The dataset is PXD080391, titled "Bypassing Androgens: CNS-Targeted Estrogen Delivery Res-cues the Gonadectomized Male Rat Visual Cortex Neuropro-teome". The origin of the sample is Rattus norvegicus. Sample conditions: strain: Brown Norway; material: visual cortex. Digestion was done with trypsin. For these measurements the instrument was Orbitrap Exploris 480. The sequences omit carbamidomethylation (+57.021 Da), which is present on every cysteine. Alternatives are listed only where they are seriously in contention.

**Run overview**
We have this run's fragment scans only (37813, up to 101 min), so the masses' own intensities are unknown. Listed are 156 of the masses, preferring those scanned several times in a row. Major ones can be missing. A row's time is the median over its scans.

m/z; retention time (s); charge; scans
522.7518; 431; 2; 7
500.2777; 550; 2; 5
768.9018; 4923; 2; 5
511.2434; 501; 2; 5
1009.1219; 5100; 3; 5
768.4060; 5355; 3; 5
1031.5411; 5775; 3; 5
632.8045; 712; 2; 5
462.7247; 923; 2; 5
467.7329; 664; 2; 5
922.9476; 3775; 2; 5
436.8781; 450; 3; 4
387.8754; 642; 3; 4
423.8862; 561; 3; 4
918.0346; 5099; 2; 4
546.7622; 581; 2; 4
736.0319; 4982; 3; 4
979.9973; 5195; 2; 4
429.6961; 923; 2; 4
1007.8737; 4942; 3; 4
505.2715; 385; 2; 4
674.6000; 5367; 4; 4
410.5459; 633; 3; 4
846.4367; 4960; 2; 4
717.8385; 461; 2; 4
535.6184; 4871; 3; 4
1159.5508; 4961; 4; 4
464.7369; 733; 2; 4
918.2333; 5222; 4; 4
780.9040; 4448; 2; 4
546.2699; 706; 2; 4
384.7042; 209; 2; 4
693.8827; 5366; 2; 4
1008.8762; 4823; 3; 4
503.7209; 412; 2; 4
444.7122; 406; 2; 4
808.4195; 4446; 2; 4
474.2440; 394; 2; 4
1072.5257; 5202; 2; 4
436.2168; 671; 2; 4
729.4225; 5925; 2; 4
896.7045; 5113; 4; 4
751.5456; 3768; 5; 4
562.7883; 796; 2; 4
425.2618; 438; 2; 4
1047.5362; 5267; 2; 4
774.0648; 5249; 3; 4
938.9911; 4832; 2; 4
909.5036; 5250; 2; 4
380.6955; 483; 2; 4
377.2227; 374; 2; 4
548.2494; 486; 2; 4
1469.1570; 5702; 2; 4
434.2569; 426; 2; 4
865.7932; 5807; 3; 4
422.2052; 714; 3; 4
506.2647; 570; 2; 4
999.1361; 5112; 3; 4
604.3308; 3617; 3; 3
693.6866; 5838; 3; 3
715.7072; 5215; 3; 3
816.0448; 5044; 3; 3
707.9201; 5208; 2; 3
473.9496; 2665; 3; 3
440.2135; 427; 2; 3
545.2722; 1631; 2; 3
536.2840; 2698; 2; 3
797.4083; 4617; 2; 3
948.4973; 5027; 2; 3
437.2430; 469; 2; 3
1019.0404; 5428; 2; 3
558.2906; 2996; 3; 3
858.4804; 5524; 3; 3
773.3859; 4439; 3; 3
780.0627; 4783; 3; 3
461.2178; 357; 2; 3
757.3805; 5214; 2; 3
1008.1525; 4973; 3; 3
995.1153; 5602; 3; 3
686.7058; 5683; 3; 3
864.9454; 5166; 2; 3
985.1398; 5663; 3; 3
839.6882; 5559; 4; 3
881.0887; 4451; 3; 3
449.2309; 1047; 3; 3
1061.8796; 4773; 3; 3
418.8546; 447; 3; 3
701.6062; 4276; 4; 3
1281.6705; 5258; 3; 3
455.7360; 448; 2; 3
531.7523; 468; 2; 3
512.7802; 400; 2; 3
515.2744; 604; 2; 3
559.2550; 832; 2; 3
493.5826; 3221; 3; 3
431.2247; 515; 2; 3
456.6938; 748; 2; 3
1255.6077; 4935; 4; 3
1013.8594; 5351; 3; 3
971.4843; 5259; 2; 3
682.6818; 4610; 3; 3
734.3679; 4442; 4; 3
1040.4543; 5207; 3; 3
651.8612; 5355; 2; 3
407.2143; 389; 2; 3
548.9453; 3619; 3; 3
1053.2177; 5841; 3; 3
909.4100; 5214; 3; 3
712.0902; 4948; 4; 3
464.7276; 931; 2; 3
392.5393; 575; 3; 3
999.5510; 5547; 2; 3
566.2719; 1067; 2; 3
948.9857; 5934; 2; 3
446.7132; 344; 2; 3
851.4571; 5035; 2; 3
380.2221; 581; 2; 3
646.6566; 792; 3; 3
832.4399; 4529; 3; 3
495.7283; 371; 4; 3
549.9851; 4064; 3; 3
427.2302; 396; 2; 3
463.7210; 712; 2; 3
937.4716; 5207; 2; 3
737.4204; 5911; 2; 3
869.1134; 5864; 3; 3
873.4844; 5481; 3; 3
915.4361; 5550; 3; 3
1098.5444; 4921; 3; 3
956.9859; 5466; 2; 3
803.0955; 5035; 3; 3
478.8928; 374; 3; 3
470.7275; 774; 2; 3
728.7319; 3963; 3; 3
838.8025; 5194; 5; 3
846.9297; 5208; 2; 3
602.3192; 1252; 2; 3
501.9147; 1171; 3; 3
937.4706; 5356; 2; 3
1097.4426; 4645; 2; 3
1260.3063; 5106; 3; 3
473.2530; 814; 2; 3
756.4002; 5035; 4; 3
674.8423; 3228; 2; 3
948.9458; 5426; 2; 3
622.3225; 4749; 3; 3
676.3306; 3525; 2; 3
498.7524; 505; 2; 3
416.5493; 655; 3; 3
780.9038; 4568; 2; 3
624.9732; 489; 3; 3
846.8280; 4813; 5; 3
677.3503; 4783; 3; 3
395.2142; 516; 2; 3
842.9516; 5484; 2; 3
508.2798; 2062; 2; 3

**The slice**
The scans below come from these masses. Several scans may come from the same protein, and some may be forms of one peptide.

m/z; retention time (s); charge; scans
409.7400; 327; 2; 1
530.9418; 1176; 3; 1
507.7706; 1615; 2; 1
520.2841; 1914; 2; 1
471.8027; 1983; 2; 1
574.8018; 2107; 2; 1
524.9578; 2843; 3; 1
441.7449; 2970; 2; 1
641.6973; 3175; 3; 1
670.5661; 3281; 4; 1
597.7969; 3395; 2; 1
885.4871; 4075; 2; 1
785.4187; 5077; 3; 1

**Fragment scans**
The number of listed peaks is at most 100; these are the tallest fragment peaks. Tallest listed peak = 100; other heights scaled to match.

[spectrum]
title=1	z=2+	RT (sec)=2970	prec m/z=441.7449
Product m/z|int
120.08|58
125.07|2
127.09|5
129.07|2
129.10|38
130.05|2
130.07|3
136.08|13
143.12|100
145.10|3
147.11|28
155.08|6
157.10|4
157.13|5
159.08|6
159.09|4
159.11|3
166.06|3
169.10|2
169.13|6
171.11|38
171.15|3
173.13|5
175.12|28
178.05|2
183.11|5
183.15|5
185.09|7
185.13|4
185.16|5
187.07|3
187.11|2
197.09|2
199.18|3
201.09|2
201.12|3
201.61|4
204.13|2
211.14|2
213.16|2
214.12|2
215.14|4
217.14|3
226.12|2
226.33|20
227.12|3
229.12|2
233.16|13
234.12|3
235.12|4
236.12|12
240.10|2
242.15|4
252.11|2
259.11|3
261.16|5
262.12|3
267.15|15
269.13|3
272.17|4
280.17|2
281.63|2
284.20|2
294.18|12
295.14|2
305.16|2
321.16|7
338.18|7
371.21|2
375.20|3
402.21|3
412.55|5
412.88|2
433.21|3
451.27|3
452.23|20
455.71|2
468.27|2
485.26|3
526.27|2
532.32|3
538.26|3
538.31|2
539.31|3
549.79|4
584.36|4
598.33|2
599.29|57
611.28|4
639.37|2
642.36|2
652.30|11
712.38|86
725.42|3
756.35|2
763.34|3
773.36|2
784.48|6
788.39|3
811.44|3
What each peak is: y1 +R = 175.12, y2 +Y = 338.18, y3 +N = 452.23, y4 +F = 599.29, y5 +L = 712.38, y6 +V = 811.44, b2 +AV = 171.11, b3 +L = 284.20, y2-NH3 = 321.16, a2 = 143.12, int. VL-CO = 185.16, int. VL = 213.16, int. LF-CO = 233.16, int. FN-CO = 234.12, int. LF = 261.16, int. FN = 262.12, int. LFN = 375.20, int. LFNY = 538.26, F immonium = 120.08, Y immonium = 136.08
Shortlist:
* AVLFNYR (prob. 99%)
From: Complement C3 (C3, P01026)

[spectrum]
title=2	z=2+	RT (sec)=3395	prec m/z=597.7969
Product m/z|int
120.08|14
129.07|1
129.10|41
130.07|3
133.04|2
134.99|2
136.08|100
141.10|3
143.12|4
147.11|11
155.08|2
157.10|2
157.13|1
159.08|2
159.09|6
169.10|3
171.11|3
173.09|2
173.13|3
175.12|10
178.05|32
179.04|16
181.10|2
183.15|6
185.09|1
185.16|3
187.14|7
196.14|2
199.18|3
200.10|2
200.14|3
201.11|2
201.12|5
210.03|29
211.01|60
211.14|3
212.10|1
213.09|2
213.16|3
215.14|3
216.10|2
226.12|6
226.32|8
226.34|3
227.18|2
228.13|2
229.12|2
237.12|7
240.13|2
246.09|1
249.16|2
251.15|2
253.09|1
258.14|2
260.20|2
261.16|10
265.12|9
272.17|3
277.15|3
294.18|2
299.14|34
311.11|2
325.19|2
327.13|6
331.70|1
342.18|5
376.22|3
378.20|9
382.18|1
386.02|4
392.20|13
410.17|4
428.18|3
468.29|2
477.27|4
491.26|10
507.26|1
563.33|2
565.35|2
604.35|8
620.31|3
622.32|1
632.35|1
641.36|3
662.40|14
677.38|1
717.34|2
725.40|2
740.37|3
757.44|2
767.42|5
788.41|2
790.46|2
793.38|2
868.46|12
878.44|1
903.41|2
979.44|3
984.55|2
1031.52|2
What each peak is: y1 +K = 147.11, y2 +N = 261.16, y3 +M = 392.20, y4 +V = 491.26, y5 +L = 604.35, y6 +Y = 767.42, y7 +T = 868.46, y8 +Y = 1031.52, b2 +YY = 327.13, b3 +T = 428.18, y1-H2O = 129.10, y8-H2O(2+) = 507.26, b3-H2O = 410.17, a2 = 299.14, int. YLV = 376.22, int. TYL = 378.20, int. TYLV = 477.27, Y immonium = 136.08
Shortlist:
* YYTYLVMNK (prob. 99%)
From: Complement C3 (C3, P01026)

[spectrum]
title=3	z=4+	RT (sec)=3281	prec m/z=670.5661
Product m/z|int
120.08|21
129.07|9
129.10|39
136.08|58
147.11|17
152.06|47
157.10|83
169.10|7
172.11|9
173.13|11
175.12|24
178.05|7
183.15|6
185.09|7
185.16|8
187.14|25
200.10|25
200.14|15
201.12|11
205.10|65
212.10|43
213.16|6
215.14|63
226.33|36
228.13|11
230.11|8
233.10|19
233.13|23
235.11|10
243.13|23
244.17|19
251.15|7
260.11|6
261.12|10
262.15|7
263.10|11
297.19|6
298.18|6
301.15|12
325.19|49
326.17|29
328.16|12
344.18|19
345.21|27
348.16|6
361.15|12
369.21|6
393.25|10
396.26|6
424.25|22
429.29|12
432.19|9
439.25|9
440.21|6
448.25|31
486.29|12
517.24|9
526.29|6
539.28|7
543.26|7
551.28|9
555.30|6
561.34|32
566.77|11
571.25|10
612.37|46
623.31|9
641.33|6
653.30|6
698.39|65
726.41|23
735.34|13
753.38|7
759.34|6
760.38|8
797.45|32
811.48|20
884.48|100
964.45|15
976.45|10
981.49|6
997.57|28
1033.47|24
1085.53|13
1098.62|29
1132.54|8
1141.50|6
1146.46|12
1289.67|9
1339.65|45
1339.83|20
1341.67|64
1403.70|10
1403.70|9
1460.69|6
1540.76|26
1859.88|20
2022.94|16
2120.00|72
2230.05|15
What each peak is: y1 +R = 175.12, y2 +S = 262.15, y4 +SV = 448.25, y5 +L = 561.34, y6 +H = 698.39, y7 +L = 811.48, y11 = 1289.67, y12 +N = 1403.70, y13 +H = 1540.76, y16 +STM = 1859.88, y17 +Y = 2022.94, y18 +P = 2120.00, b2 +TM = 233.10, b3 +Q = 361.15, b4 +A = 432.19, y3-H2O(2+) = 172.11, y19-H2O = 2230.05, a2 = 205.10, int. QAQ = 328.16, int. PYS = 348.16, Y immonium = 136.08
Shortlist:
* TMQAQPYSTMHNSNNYLHLSVSR (prob. 99%)
From: Complement C3 (C3, P01026)
Probable second peptide in the scan: ELTLSANPGITPK (2+, m/z 670.87): y1 = 147.11, b2 = 243.13, y2 = 244.17, b3 = 344.18, y3 = 345.21, y6 = 612.37, y7 = 726.41, y8 = 797.45, y9 = 884.48, y10 = 997.57, y11 = 1098.62

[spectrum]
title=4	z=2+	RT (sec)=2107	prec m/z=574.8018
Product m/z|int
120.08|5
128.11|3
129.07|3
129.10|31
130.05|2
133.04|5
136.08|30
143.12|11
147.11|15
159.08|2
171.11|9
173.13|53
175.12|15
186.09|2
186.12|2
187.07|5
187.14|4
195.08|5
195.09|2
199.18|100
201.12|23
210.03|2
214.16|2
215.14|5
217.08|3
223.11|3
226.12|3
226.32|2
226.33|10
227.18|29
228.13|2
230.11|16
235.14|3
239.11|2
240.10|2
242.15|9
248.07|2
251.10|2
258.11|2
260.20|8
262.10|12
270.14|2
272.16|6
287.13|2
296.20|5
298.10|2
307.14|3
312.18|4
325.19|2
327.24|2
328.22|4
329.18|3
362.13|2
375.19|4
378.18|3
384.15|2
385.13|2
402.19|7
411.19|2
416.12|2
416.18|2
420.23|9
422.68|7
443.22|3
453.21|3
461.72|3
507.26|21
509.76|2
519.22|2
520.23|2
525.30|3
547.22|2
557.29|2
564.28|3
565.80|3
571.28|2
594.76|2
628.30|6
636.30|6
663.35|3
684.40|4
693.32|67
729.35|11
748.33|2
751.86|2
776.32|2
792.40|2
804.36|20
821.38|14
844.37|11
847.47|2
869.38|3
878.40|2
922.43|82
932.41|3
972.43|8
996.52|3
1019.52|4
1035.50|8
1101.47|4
What each peak is: y1 +K = 147.11, y2 +L = 260.20, y3 +C = 420.23, y4 +S = 507.26, y5 +E = 636.30, y6 +G = 693.32, y7 +Q = 821.38, y7(2+) = 411.19, y8 +T = 922.43, y8(2+) = 461.72, y9 +I = 1035.50, b2 +LI = 227.18, b3 +T = 328.22, y1-H2O = 129.10, y7-NH3 = 804.36, y7-H2O(2+) = 402.19, y8-NH3(2+) = 453.21, a2 = 199.18, precursor-H2O(2+) = 565.80, int. GE-CO = 159.08, int. QG = 186.09, int. GE = 187.07, int. IT-CO = 187.14, int. IT = 215.14, int. ES = 217.08, int. TQ = 230.11, int. SC = 248.07, int. TQG = 287.13, int. TQGE = 416.18, C(cam) immonium = 133.04
Shortlist:
* LITQGESCLK (prob. 99%)
From: Complement C3 (C3, P01026)
Probable second peptide in the scan: TVAVYSEQDTGQMHR (3+, m/z 574.60): y1 = 175.12, b2 = 201.12, b3 = 272.16, y2 = 312.18, y3 = 443.22, y4 = 571.28, y5 = 628.30, y6 = 729.35, y7 = 844.37, y8 = 972.43, y9 = 1101.47

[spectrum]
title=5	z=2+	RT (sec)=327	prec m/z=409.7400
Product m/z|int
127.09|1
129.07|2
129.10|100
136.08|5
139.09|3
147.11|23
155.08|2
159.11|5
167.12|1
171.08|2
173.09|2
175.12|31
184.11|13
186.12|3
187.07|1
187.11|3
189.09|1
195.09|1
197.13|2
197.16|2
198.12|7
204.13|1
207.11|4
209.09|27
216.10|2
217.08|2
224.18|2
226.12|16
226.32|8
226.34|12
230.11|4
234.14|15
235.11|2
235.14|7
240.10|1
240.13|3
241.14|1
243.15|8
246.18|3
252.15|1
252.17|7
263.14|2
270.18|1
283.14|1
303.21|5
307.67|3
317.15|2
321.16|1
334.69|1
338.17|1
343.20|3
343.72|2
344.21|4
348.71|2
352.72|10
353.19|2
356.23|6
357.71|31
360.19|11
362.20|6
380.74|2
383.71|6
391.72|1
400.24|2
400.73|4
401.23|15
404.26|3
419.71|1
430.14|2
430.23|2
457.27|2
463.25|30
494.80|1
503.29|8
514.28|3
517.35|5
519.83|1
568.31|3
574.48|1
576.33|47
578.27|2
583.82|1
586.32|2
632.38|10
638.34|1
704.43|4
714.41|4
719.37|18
What each peak is: y1 +K = 147.11, y2 +S = 234.14, y3 +Q = 362.20, y4 +T = 463.25, y5 +L = 576.33, y6 +K = 704.43, y6(2+) = 352.72, b2 +NK = 243.15, b3 +L = 356.23, b4 +T = 457.27, y1-H2O = 129.10, y6-H2O(2+) = 343.72, y6-NH3(2+) = 344.21, b2-NH3 = 226.12, b5-NH3 = 568.31, precursor-H2O(2+) = 400.73, precursor-NH3(2+) = 401.23, int. TQS = 317.15, int. LTQ = 343.20, int. LTQS = 430.23
Shortlist:
* NKLTQSK (prob. 98%)
From: Complement C3 (C3, P01026)

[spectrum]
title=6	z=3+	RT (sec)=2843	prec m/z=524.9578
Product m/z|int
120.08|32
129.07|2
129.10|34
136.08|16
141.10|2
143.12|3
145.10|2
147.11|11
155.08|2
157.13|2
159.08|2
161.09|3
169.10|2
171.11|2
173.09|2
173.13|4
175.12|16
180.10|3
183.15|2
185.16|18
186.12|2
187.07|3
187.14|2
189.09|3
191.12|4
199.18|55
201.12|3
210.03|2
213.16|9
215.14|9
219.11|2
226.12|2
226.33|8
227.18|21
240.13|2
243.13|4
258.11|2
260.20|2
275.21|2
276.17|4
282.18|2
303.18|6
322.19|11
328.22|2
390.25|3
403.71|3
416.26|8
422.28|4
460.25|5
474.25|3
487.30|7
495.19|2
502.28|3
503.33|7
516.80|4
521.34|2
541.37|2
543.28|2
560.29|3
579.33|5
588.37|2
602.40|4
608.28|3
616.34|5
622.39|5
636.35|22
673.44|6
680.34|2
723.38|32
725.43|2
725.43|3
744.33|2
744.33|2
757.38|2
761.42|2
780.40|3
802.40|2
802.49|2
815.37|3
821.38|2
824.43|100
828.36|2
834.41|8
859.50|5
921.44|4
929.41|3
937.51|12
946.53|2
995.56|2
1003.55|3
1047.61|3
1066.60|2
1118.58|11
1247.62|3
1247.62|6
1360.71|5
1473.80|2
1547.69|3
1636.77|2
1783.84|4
What each peak is: y1 +K = 147.11, y3 +SR = 390.25, y4 +L = 503.33, y5 +V = 602.40, y6 +A = 673.44, y8 +GE = 859.50, y9 +S = 946.53, y10 +G = 1003.55, y10(2+) = 502.28, y11 +D = 1118.58, y12 +E = 1247.62, y13 +I = 1360.71, y14 +L = 1473.80, b2 +VL = 213.16, y1-H2O = 129.10, a2 = 185.16
Shortlist:
* VLIEDGSGEAVLSRK (prob. 90%)
From: Complement C3 (C3, P01026)
Probable second peptide in the scan: LLTSGYLQR (2+, m/z 525.80): y1 = 175.12, b2 = 227.18, y2 = 303.18, b3 = 328.22, y3 = 416.26, y4 = 579.33, y5 = 636.35, y6 = 723.38, y7 = 824.43, y8 = 937.51

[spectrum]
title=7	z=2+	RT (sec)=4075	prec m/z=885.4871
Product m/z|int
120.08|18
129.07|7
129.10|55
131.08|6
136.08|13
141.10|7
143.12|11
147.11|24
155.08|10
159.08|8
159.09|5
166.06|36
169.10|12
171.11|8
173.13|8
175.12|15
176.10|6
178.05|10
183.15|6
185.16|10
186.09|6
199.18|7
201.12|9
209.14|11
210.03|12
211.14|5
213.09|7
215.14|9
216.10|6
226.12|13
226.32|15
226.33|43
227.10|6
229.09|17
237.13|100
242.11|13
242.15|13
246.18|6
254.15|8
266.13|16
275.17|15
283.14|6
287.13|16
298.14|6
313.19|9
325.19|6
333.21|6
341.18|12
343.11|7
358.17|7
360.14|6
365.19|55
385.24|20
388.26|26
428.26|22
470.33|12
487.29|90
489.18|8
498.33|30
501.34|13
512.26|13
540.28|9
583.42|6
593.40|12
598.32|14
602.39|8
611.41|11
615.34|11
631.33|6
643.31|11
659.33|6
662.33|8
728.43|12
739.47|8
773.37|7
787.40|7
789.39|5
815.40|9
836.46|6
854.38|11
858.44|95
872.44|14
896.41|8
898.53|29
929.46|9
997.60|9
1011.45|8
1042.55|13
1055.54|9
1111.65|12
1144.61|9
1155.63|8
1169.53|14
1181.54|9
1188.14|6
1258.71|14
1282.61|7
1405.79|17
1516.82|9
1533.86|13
What each peak is: y1 +K = 147.11, y2 +V = 246.18, y3 +S = 333.21, y5 +PG = 487.29, y6 +Q = 615.34, y7 +I = 728.43, y9 +GL = 898.53, y10 +V = 997.60, y11 +N = 1111.65, y12 +F = 1258.71, y13 +F = 1405.79, b2 +VH = 237.13, b3 +Q = 365.19, b4 +F = 512.26, b5 +F = 659.33, b6 +N = 773.37, b7 +V = 872.44, b8 +G = 929.46, b9 +L = 1042.55, b10 +I = 1155.63, y1-H2O = 129.10, y6-NH3 = 598.32, y14-NH3 = 1516.82, a2 = 209.14, a5 = 631.33, int. PGS = 242.11, int. QPG = 283.14, int. PGSV = 341.18, F immonium = 120.08
Shortlist:
* VHQFFNVGLIQPGSVK (prob. 99%)
From: Complement C3 (C3, P01026)

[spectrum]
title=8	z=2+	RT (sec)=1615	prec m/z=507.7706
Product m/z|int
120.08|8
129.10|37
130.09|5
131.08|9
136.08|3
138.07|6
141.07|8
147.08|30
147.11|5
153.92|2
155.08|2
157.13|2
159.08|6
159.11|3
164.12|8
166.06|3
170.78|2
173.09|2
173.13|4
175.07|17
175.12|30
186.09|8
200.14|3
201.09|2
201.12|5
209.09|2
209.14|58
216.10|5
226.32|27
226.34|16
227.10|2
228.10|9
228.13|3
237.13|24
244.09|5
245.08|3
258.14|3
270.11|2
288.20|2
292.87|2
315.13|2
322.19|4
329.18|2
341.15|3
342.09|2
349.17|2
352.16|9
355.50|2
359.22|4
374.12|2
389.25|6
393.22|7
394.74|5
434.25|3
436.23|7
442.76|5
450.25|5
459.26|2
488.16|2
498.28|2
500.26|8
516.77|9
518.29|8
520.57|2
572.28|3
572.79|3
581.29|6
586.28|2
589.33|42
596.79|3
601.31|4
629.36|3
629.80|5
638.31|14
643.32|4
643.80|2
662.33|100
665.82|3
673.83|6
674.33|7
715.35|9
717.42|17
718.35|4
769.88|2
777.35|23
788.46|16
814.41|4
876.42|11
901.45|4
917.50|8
What each peak is: y1 +R = 175.12, y4 +PNN = 500.26, y5 +T = 601.31, y6 +N = 715.35, y7 +V = 814.41, y8 +S = 901.45, b2 +LS = 201.12, y6-H2O(2+) = 349.17, a2 = 173.13
Shortlist:
* LSVNTPNNR (prob. 90%)
From: Complement C3 (C3, P01026)
Probable second peptide in the scan: SSANEDEAKAETIR (3+, m/z 507.58): b2 = 175.07, y2 = 288.20, y3 = 389.25, y4 = 518.29, y5 = 589.33, y6 = 717.42, y7 = 788.46, y8 = 917.50

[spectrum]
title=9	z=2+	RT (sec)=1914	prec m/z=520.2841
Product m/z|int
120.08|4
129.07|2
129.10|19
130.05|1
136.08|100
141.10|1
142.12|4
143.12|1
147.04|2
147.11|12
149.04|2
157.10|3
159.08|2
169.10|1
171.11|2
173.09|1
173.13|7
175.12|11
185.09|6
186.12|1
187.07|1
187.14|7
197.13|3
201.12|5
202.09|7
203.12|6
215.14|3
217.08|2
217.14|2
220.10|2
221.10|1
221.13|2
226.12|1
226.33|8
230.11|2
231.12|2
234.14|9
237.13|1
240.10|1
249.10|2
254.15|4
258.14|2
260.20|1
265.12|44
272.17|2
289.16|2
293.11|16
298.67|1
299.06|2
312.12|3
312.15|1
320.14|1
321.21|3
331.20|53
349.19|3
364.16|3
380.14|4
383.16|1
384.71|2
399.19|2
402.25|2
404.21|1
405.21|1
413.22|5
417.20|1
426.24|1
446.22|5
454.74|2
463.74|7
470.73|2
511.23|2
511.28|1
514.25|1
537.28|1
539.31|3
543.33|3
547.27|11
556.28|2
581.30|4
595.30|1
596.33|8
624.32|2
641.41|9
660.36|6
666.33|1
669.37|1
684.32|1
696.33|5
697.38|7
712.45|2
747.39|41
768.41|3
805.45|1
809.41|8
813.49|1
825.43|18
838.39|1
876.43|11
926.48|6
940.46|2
What each peak is: y1 +R = 175.12, y2 +N = 289.16, y3 +L = 402.25, y4 +H = 539.31, y5 +G = 596.33, y5(2+) = 298.67, y6 +T = 697.38, y6(2+) = 349.19, y7 +A = 768.41, y7(2+) = 384.71, y8 +G = 825.43, y8(2+) = 413.22, y9 +T = 926.48, y9(2+) = 463.74, b2 +LT = 215.14, y8-H2O(2+) = 404.21, y9-H2O(2+) = 454.74, b2-H2O = 197.13, b3-H2O = 254.15, a2 = 187.14, precursor-H2O(2+) = 511.28
Shortlist:
* LTGATGHLNR (prob. 99%)
From: Complement C3 (C3, P01026)

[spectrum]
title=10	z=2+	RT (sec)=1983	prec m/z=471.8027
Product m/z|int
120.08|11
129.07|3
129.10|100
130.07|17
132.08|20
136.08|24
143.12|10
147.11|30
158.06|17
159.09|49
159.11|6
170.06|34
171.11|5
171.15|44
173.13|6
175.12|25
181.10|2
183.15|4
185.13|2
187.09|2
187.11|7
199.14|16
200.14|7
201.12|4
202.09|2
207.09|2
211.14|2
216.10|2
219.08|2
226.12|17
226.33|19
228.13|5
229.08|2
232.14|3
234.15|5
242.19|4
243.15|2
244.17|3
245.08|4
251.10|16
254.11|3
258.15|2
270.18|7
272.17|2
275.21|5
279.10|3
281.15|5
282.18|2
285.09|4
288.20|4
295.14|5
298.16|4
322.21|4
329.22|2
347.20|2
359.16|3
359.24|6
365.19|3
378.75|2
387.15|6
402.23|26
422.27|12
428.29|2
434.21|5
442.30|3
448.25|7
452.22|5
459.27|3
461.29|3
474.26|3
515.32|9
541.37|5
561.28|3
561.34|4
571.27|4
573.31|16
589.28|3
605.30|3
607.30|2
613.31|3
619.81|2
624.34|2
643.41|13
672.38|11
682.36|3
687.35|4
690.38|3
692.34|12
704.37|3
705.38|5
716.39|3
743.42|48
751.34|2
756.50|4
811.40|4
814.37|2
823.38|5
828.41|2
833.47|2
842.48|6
What each peak is: y1 +K = 147.11, y2 +S = 234.15, y4 +PA = 402.23, y5 +I = 515.32, y6 +K = 643.41, y6(2+) = 322.21, y7 +I = 756.50, y7(2+) = 378.75, y8(2+) +S = 422.27, b2 +VS = 187.11, b4 +IK = 428.29, b5 +I = 541.37, y1-H2O = 129.10, b3-H2O = 282.18, a2 = 159.11
Shortlist:
* VSIKIPASK (prob. 90%)
From: a variant or close relative of Complement C3 (C3, P01026)
Probable second peptide in the scan: VVAVNNIGR (2+, m/z 471.28): y1 = 175.12, b2 = 199.14, y2 = 232.14, b3 = 270.18, y4 = 459.27, y5 = 573.31, y6 = 672.38, y7 = 743.42, y8 = 842.48

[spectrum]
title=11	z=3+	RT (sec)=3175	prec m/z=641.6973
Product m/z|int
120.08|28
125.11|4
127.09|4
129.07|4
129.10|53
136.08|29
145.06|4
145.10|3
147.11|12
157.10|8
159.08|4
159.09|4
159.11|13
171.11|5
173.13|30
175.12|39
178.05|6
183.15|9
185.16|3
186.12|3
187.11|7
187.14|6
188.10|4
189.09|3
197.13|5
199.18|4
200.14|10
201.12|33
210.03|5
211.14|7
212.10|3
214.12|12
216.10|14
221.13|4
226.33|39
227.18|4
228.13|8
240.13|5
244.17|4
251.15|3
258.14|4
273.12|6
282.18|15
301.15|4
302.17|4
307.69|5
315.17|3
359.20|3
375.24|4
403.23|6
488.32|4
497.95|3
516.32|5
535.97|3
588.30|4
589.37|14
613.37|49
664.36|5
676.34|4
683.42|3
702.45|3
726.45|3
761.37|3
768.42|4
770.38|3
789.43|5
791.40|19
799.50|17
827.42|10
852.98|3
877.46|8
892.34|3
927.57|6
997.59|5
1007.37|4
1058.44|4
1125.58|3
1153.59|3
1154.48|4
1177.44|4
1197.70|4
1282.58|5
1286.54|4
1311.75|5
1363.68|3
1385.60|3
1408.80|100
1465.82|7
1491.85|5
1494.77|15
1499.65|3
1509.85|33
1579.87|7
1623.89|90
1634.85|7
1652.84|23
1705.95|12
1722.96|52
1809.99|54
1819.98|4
Against scan 8, the neutral mass is about 908.54 Da heavier. Recurring here: that scan's b2 and y1. Shifted by that mass: that scan's y4 to 1408.80 (y12 here), y5 to 1509.85 (y13 here), y6 to 1623.89 (y14 here), y7 to 1722.96 (y15 here), y8 to 1809.99 (y16 here).
What each peak is: y1 +R = 175.12, y3 +TV = 375.24, y4 +I = 488.32, y5 +T = 589.37, y6 +L = 702.45, y7 +P = 799.50, y8 +Q = 927.57, y10 +NR = 1197.70, y11 +N = 1311.75, y12 +P = 1408.80, y13 +T = 1509.85, y14 +N = 1623.89, y15 +V = 1722.96, y16 +S = 1809.99, b2 +LS = 201.12, y13-H2O = 1491.85, y15-NH3 = 1705.95, y15-H2O(2+) = 852.98, b3-H2O = 282.18, a2 = 173.13, int. SV-CO = 159.11, int. PL-CO = 183.15, int. VN-CO = 186.12, int. SV = 187.11, int. NT-CO = 188.10, int. PL = 211.14, int. PN = 212.10, int. VN = 214.12, int. NT = 216.10, int. SVN = 301.15, int. VNT = 315.17
Shortlist:
* LSVNTPNNRQPLTITVR (prob. 99%)
From: a variant or close relative of Complement C3 (C3, P01026)
Probable second peptide in the scan: SGQASPSRPESPRPPFDL (3+, m/z 642.32): b2 = 145.06, b3 = 273.12, y5 = 588.30, y13 = 1494.77, y15 = 1652.84

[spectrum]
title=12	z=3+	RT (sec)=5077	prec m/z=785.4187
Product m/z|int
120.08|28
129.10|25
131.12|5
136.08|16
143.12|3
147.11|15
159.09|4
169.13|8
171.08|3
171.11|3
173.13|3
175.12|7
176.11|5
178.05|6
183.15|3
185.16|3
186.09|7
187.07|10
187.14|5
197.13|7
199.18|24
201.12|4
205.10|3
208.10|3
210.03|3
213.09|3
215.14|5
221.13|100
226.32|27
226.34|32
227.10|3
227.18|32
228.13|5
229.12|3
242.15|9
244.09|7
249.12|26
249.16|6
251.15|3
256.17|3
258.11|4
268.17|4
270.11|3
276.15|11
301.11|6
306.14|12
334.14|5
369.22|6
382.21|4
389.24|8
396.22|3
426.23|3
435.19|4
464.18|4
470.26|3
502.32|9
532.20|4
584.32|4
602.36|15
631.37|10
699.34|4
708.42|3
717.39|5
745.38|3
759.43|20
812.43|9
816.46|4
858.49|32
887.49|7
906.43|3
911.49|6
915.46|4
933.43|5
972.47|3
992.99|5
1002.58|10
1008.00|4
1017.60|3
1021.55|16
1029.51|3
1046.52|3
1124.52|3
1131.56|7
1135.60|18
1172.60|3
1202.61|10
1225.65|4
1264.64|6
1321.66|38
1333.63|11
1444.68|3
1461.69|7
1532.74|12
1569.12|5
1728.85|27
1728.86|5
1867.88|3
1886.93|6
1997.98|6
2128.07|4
What each peak is: y1 +K = 147.11, y5 = 602.36, y6 +D = 717.39, y7 +V = 816.46, y8 +A = 887.49, y10 +ED = 1131.56, y11 +A = 1202.61, y12 +M = 1333.63, y13 +Q = 1461.69, y14 +A = 1532.74, y16 +PV = 1728.85, y17(2+) +T = 915.46, y18 +G = 1886.93, y19(2+) +Q = 1008.00, y20 +L = 2128.07, b2 +IL = 227.18, y1-H2O = 129.10, y13-NH3 = 1444.68, y19-NH3 = 1997.98, a2 = 199.18, int. PVA = 268.17, int. PVAQ = 396.22
Shortlist:
* ILLQGTPVAQMAEDAVDGERLK (prob. 99%)
From: Complement C3 (C3, P01026)
Probable second peptide in the scan: TFGENYVQELLEK (2+, m/z 785.39): b2 = 249.12, y2 = 276.15, b3 = 306.14, y3 = 389.24, b4 = 435.19, y4 = 502.32, y5 = 631.37, y6 = 759.43, y7 = 858.49, y8 = 1021.55, y9 = 1135.60, y10 = 1264.64, y11 = 1321.66

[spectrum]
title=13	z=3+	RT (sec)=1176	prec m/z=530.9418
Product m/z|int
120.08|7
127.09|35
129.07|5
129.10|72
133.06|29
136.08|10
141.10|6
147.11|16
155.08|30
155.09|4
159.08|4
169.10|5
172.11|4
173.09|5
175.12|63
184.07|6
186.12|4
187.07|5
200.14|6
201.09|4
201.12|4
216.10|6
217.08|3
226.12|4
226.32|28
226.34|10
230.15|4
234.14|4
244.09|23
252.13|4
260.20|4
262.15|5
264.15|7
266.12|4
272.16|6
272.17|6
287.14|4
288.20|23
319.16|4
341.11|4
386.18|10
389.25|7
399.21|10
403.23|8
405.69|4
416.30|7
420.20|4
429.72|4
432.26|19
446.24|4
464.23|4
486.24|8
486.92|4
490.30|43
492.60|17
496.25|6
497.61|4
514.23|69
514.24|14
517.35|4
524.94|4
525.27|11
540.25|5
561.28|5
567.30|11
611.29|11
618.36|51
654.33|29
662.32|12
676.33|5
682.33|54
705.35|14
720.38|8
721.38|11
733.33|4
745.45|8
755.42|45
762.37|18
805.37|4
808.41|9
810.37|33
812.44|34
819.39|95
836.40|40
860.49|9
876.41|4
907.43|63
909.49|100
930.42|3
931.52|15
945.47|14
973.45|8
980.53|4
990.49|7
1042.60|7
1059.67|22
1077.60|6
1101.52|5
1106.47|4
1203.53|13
What each peak is: y1 +R = 175.12, y2 +L = 288.20, y3 +T = 389.25, y4 +T = 490.30, y6 +HQ = 755.42, y7 +G = 812.44, y8 +P = 909.49, y9 +A = 980.53, y13(3+) = 492.60, b3 +DNR = 386.18, b4 +Q = 514.24, b5 +P = 611.29, b6 +A = 682.33, b8 +PG = 836.40, b10 +HQ = 1101.52, y3-H2O(2+) = 186.12, y8-H2O(2+) = 446.24, a4 = 486.24, a6 = 654.33, a8 = 808.41, precursor-H2O(3+) = 524.94, precursor-NH3(3+) = 525.27, int. APG = 226.12, int. NRQ = 399.21, int. PGHQ = 420.20
Shortlist:
* DNRQPAPGHQTTLR (prob. 99%)
From: Complement C3 (C3, P01026)
Probable second peptide in the scan: DQGGSGEGLSR (2+, m/z 531.74): b2 = 244.09, y2 = 262.15, y4 = 432.26, y7 = 705.35, y8 = 762.37, y9 = 819.39

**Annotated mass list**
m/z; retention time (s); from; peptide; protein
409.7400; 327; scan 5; NKLTQSK; C3
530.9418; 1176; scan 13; DNRQPAPGHQTTLR; C3
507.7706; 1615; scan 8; LSVNTPNNR; C3
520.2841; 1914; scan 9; LTGATGHLNR; C3
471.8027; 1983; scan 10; VSIKIPASK; a variant or close relative of C3
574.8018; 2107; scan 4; LITQGESCLK; C3
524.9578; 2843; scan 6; VLIEDGSGEAVLSRK; C3
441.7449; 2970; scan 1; AVLFNYR; C3
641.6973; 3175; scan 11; LSVNTPNNRQPLTITVR; a variant or close relative of C3
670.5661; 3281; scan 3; TMQAQPYSTMHNSNNYLHLSVSR; C3
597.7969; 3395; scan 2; YYTYLVMNK; C3
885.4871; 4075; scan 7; VHQFFNVGLIQPGSVK; C3
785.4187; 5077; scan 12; ILLQGTPVAQMAEDAVDGERLK; C3

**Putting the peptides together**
- Scans 1, 2, 3, 4, 5, 6, 7, 8, 9, 10, 11, 12 and 13: 13 peptides of Complement C3 (C3, P01026) or of its close relatives.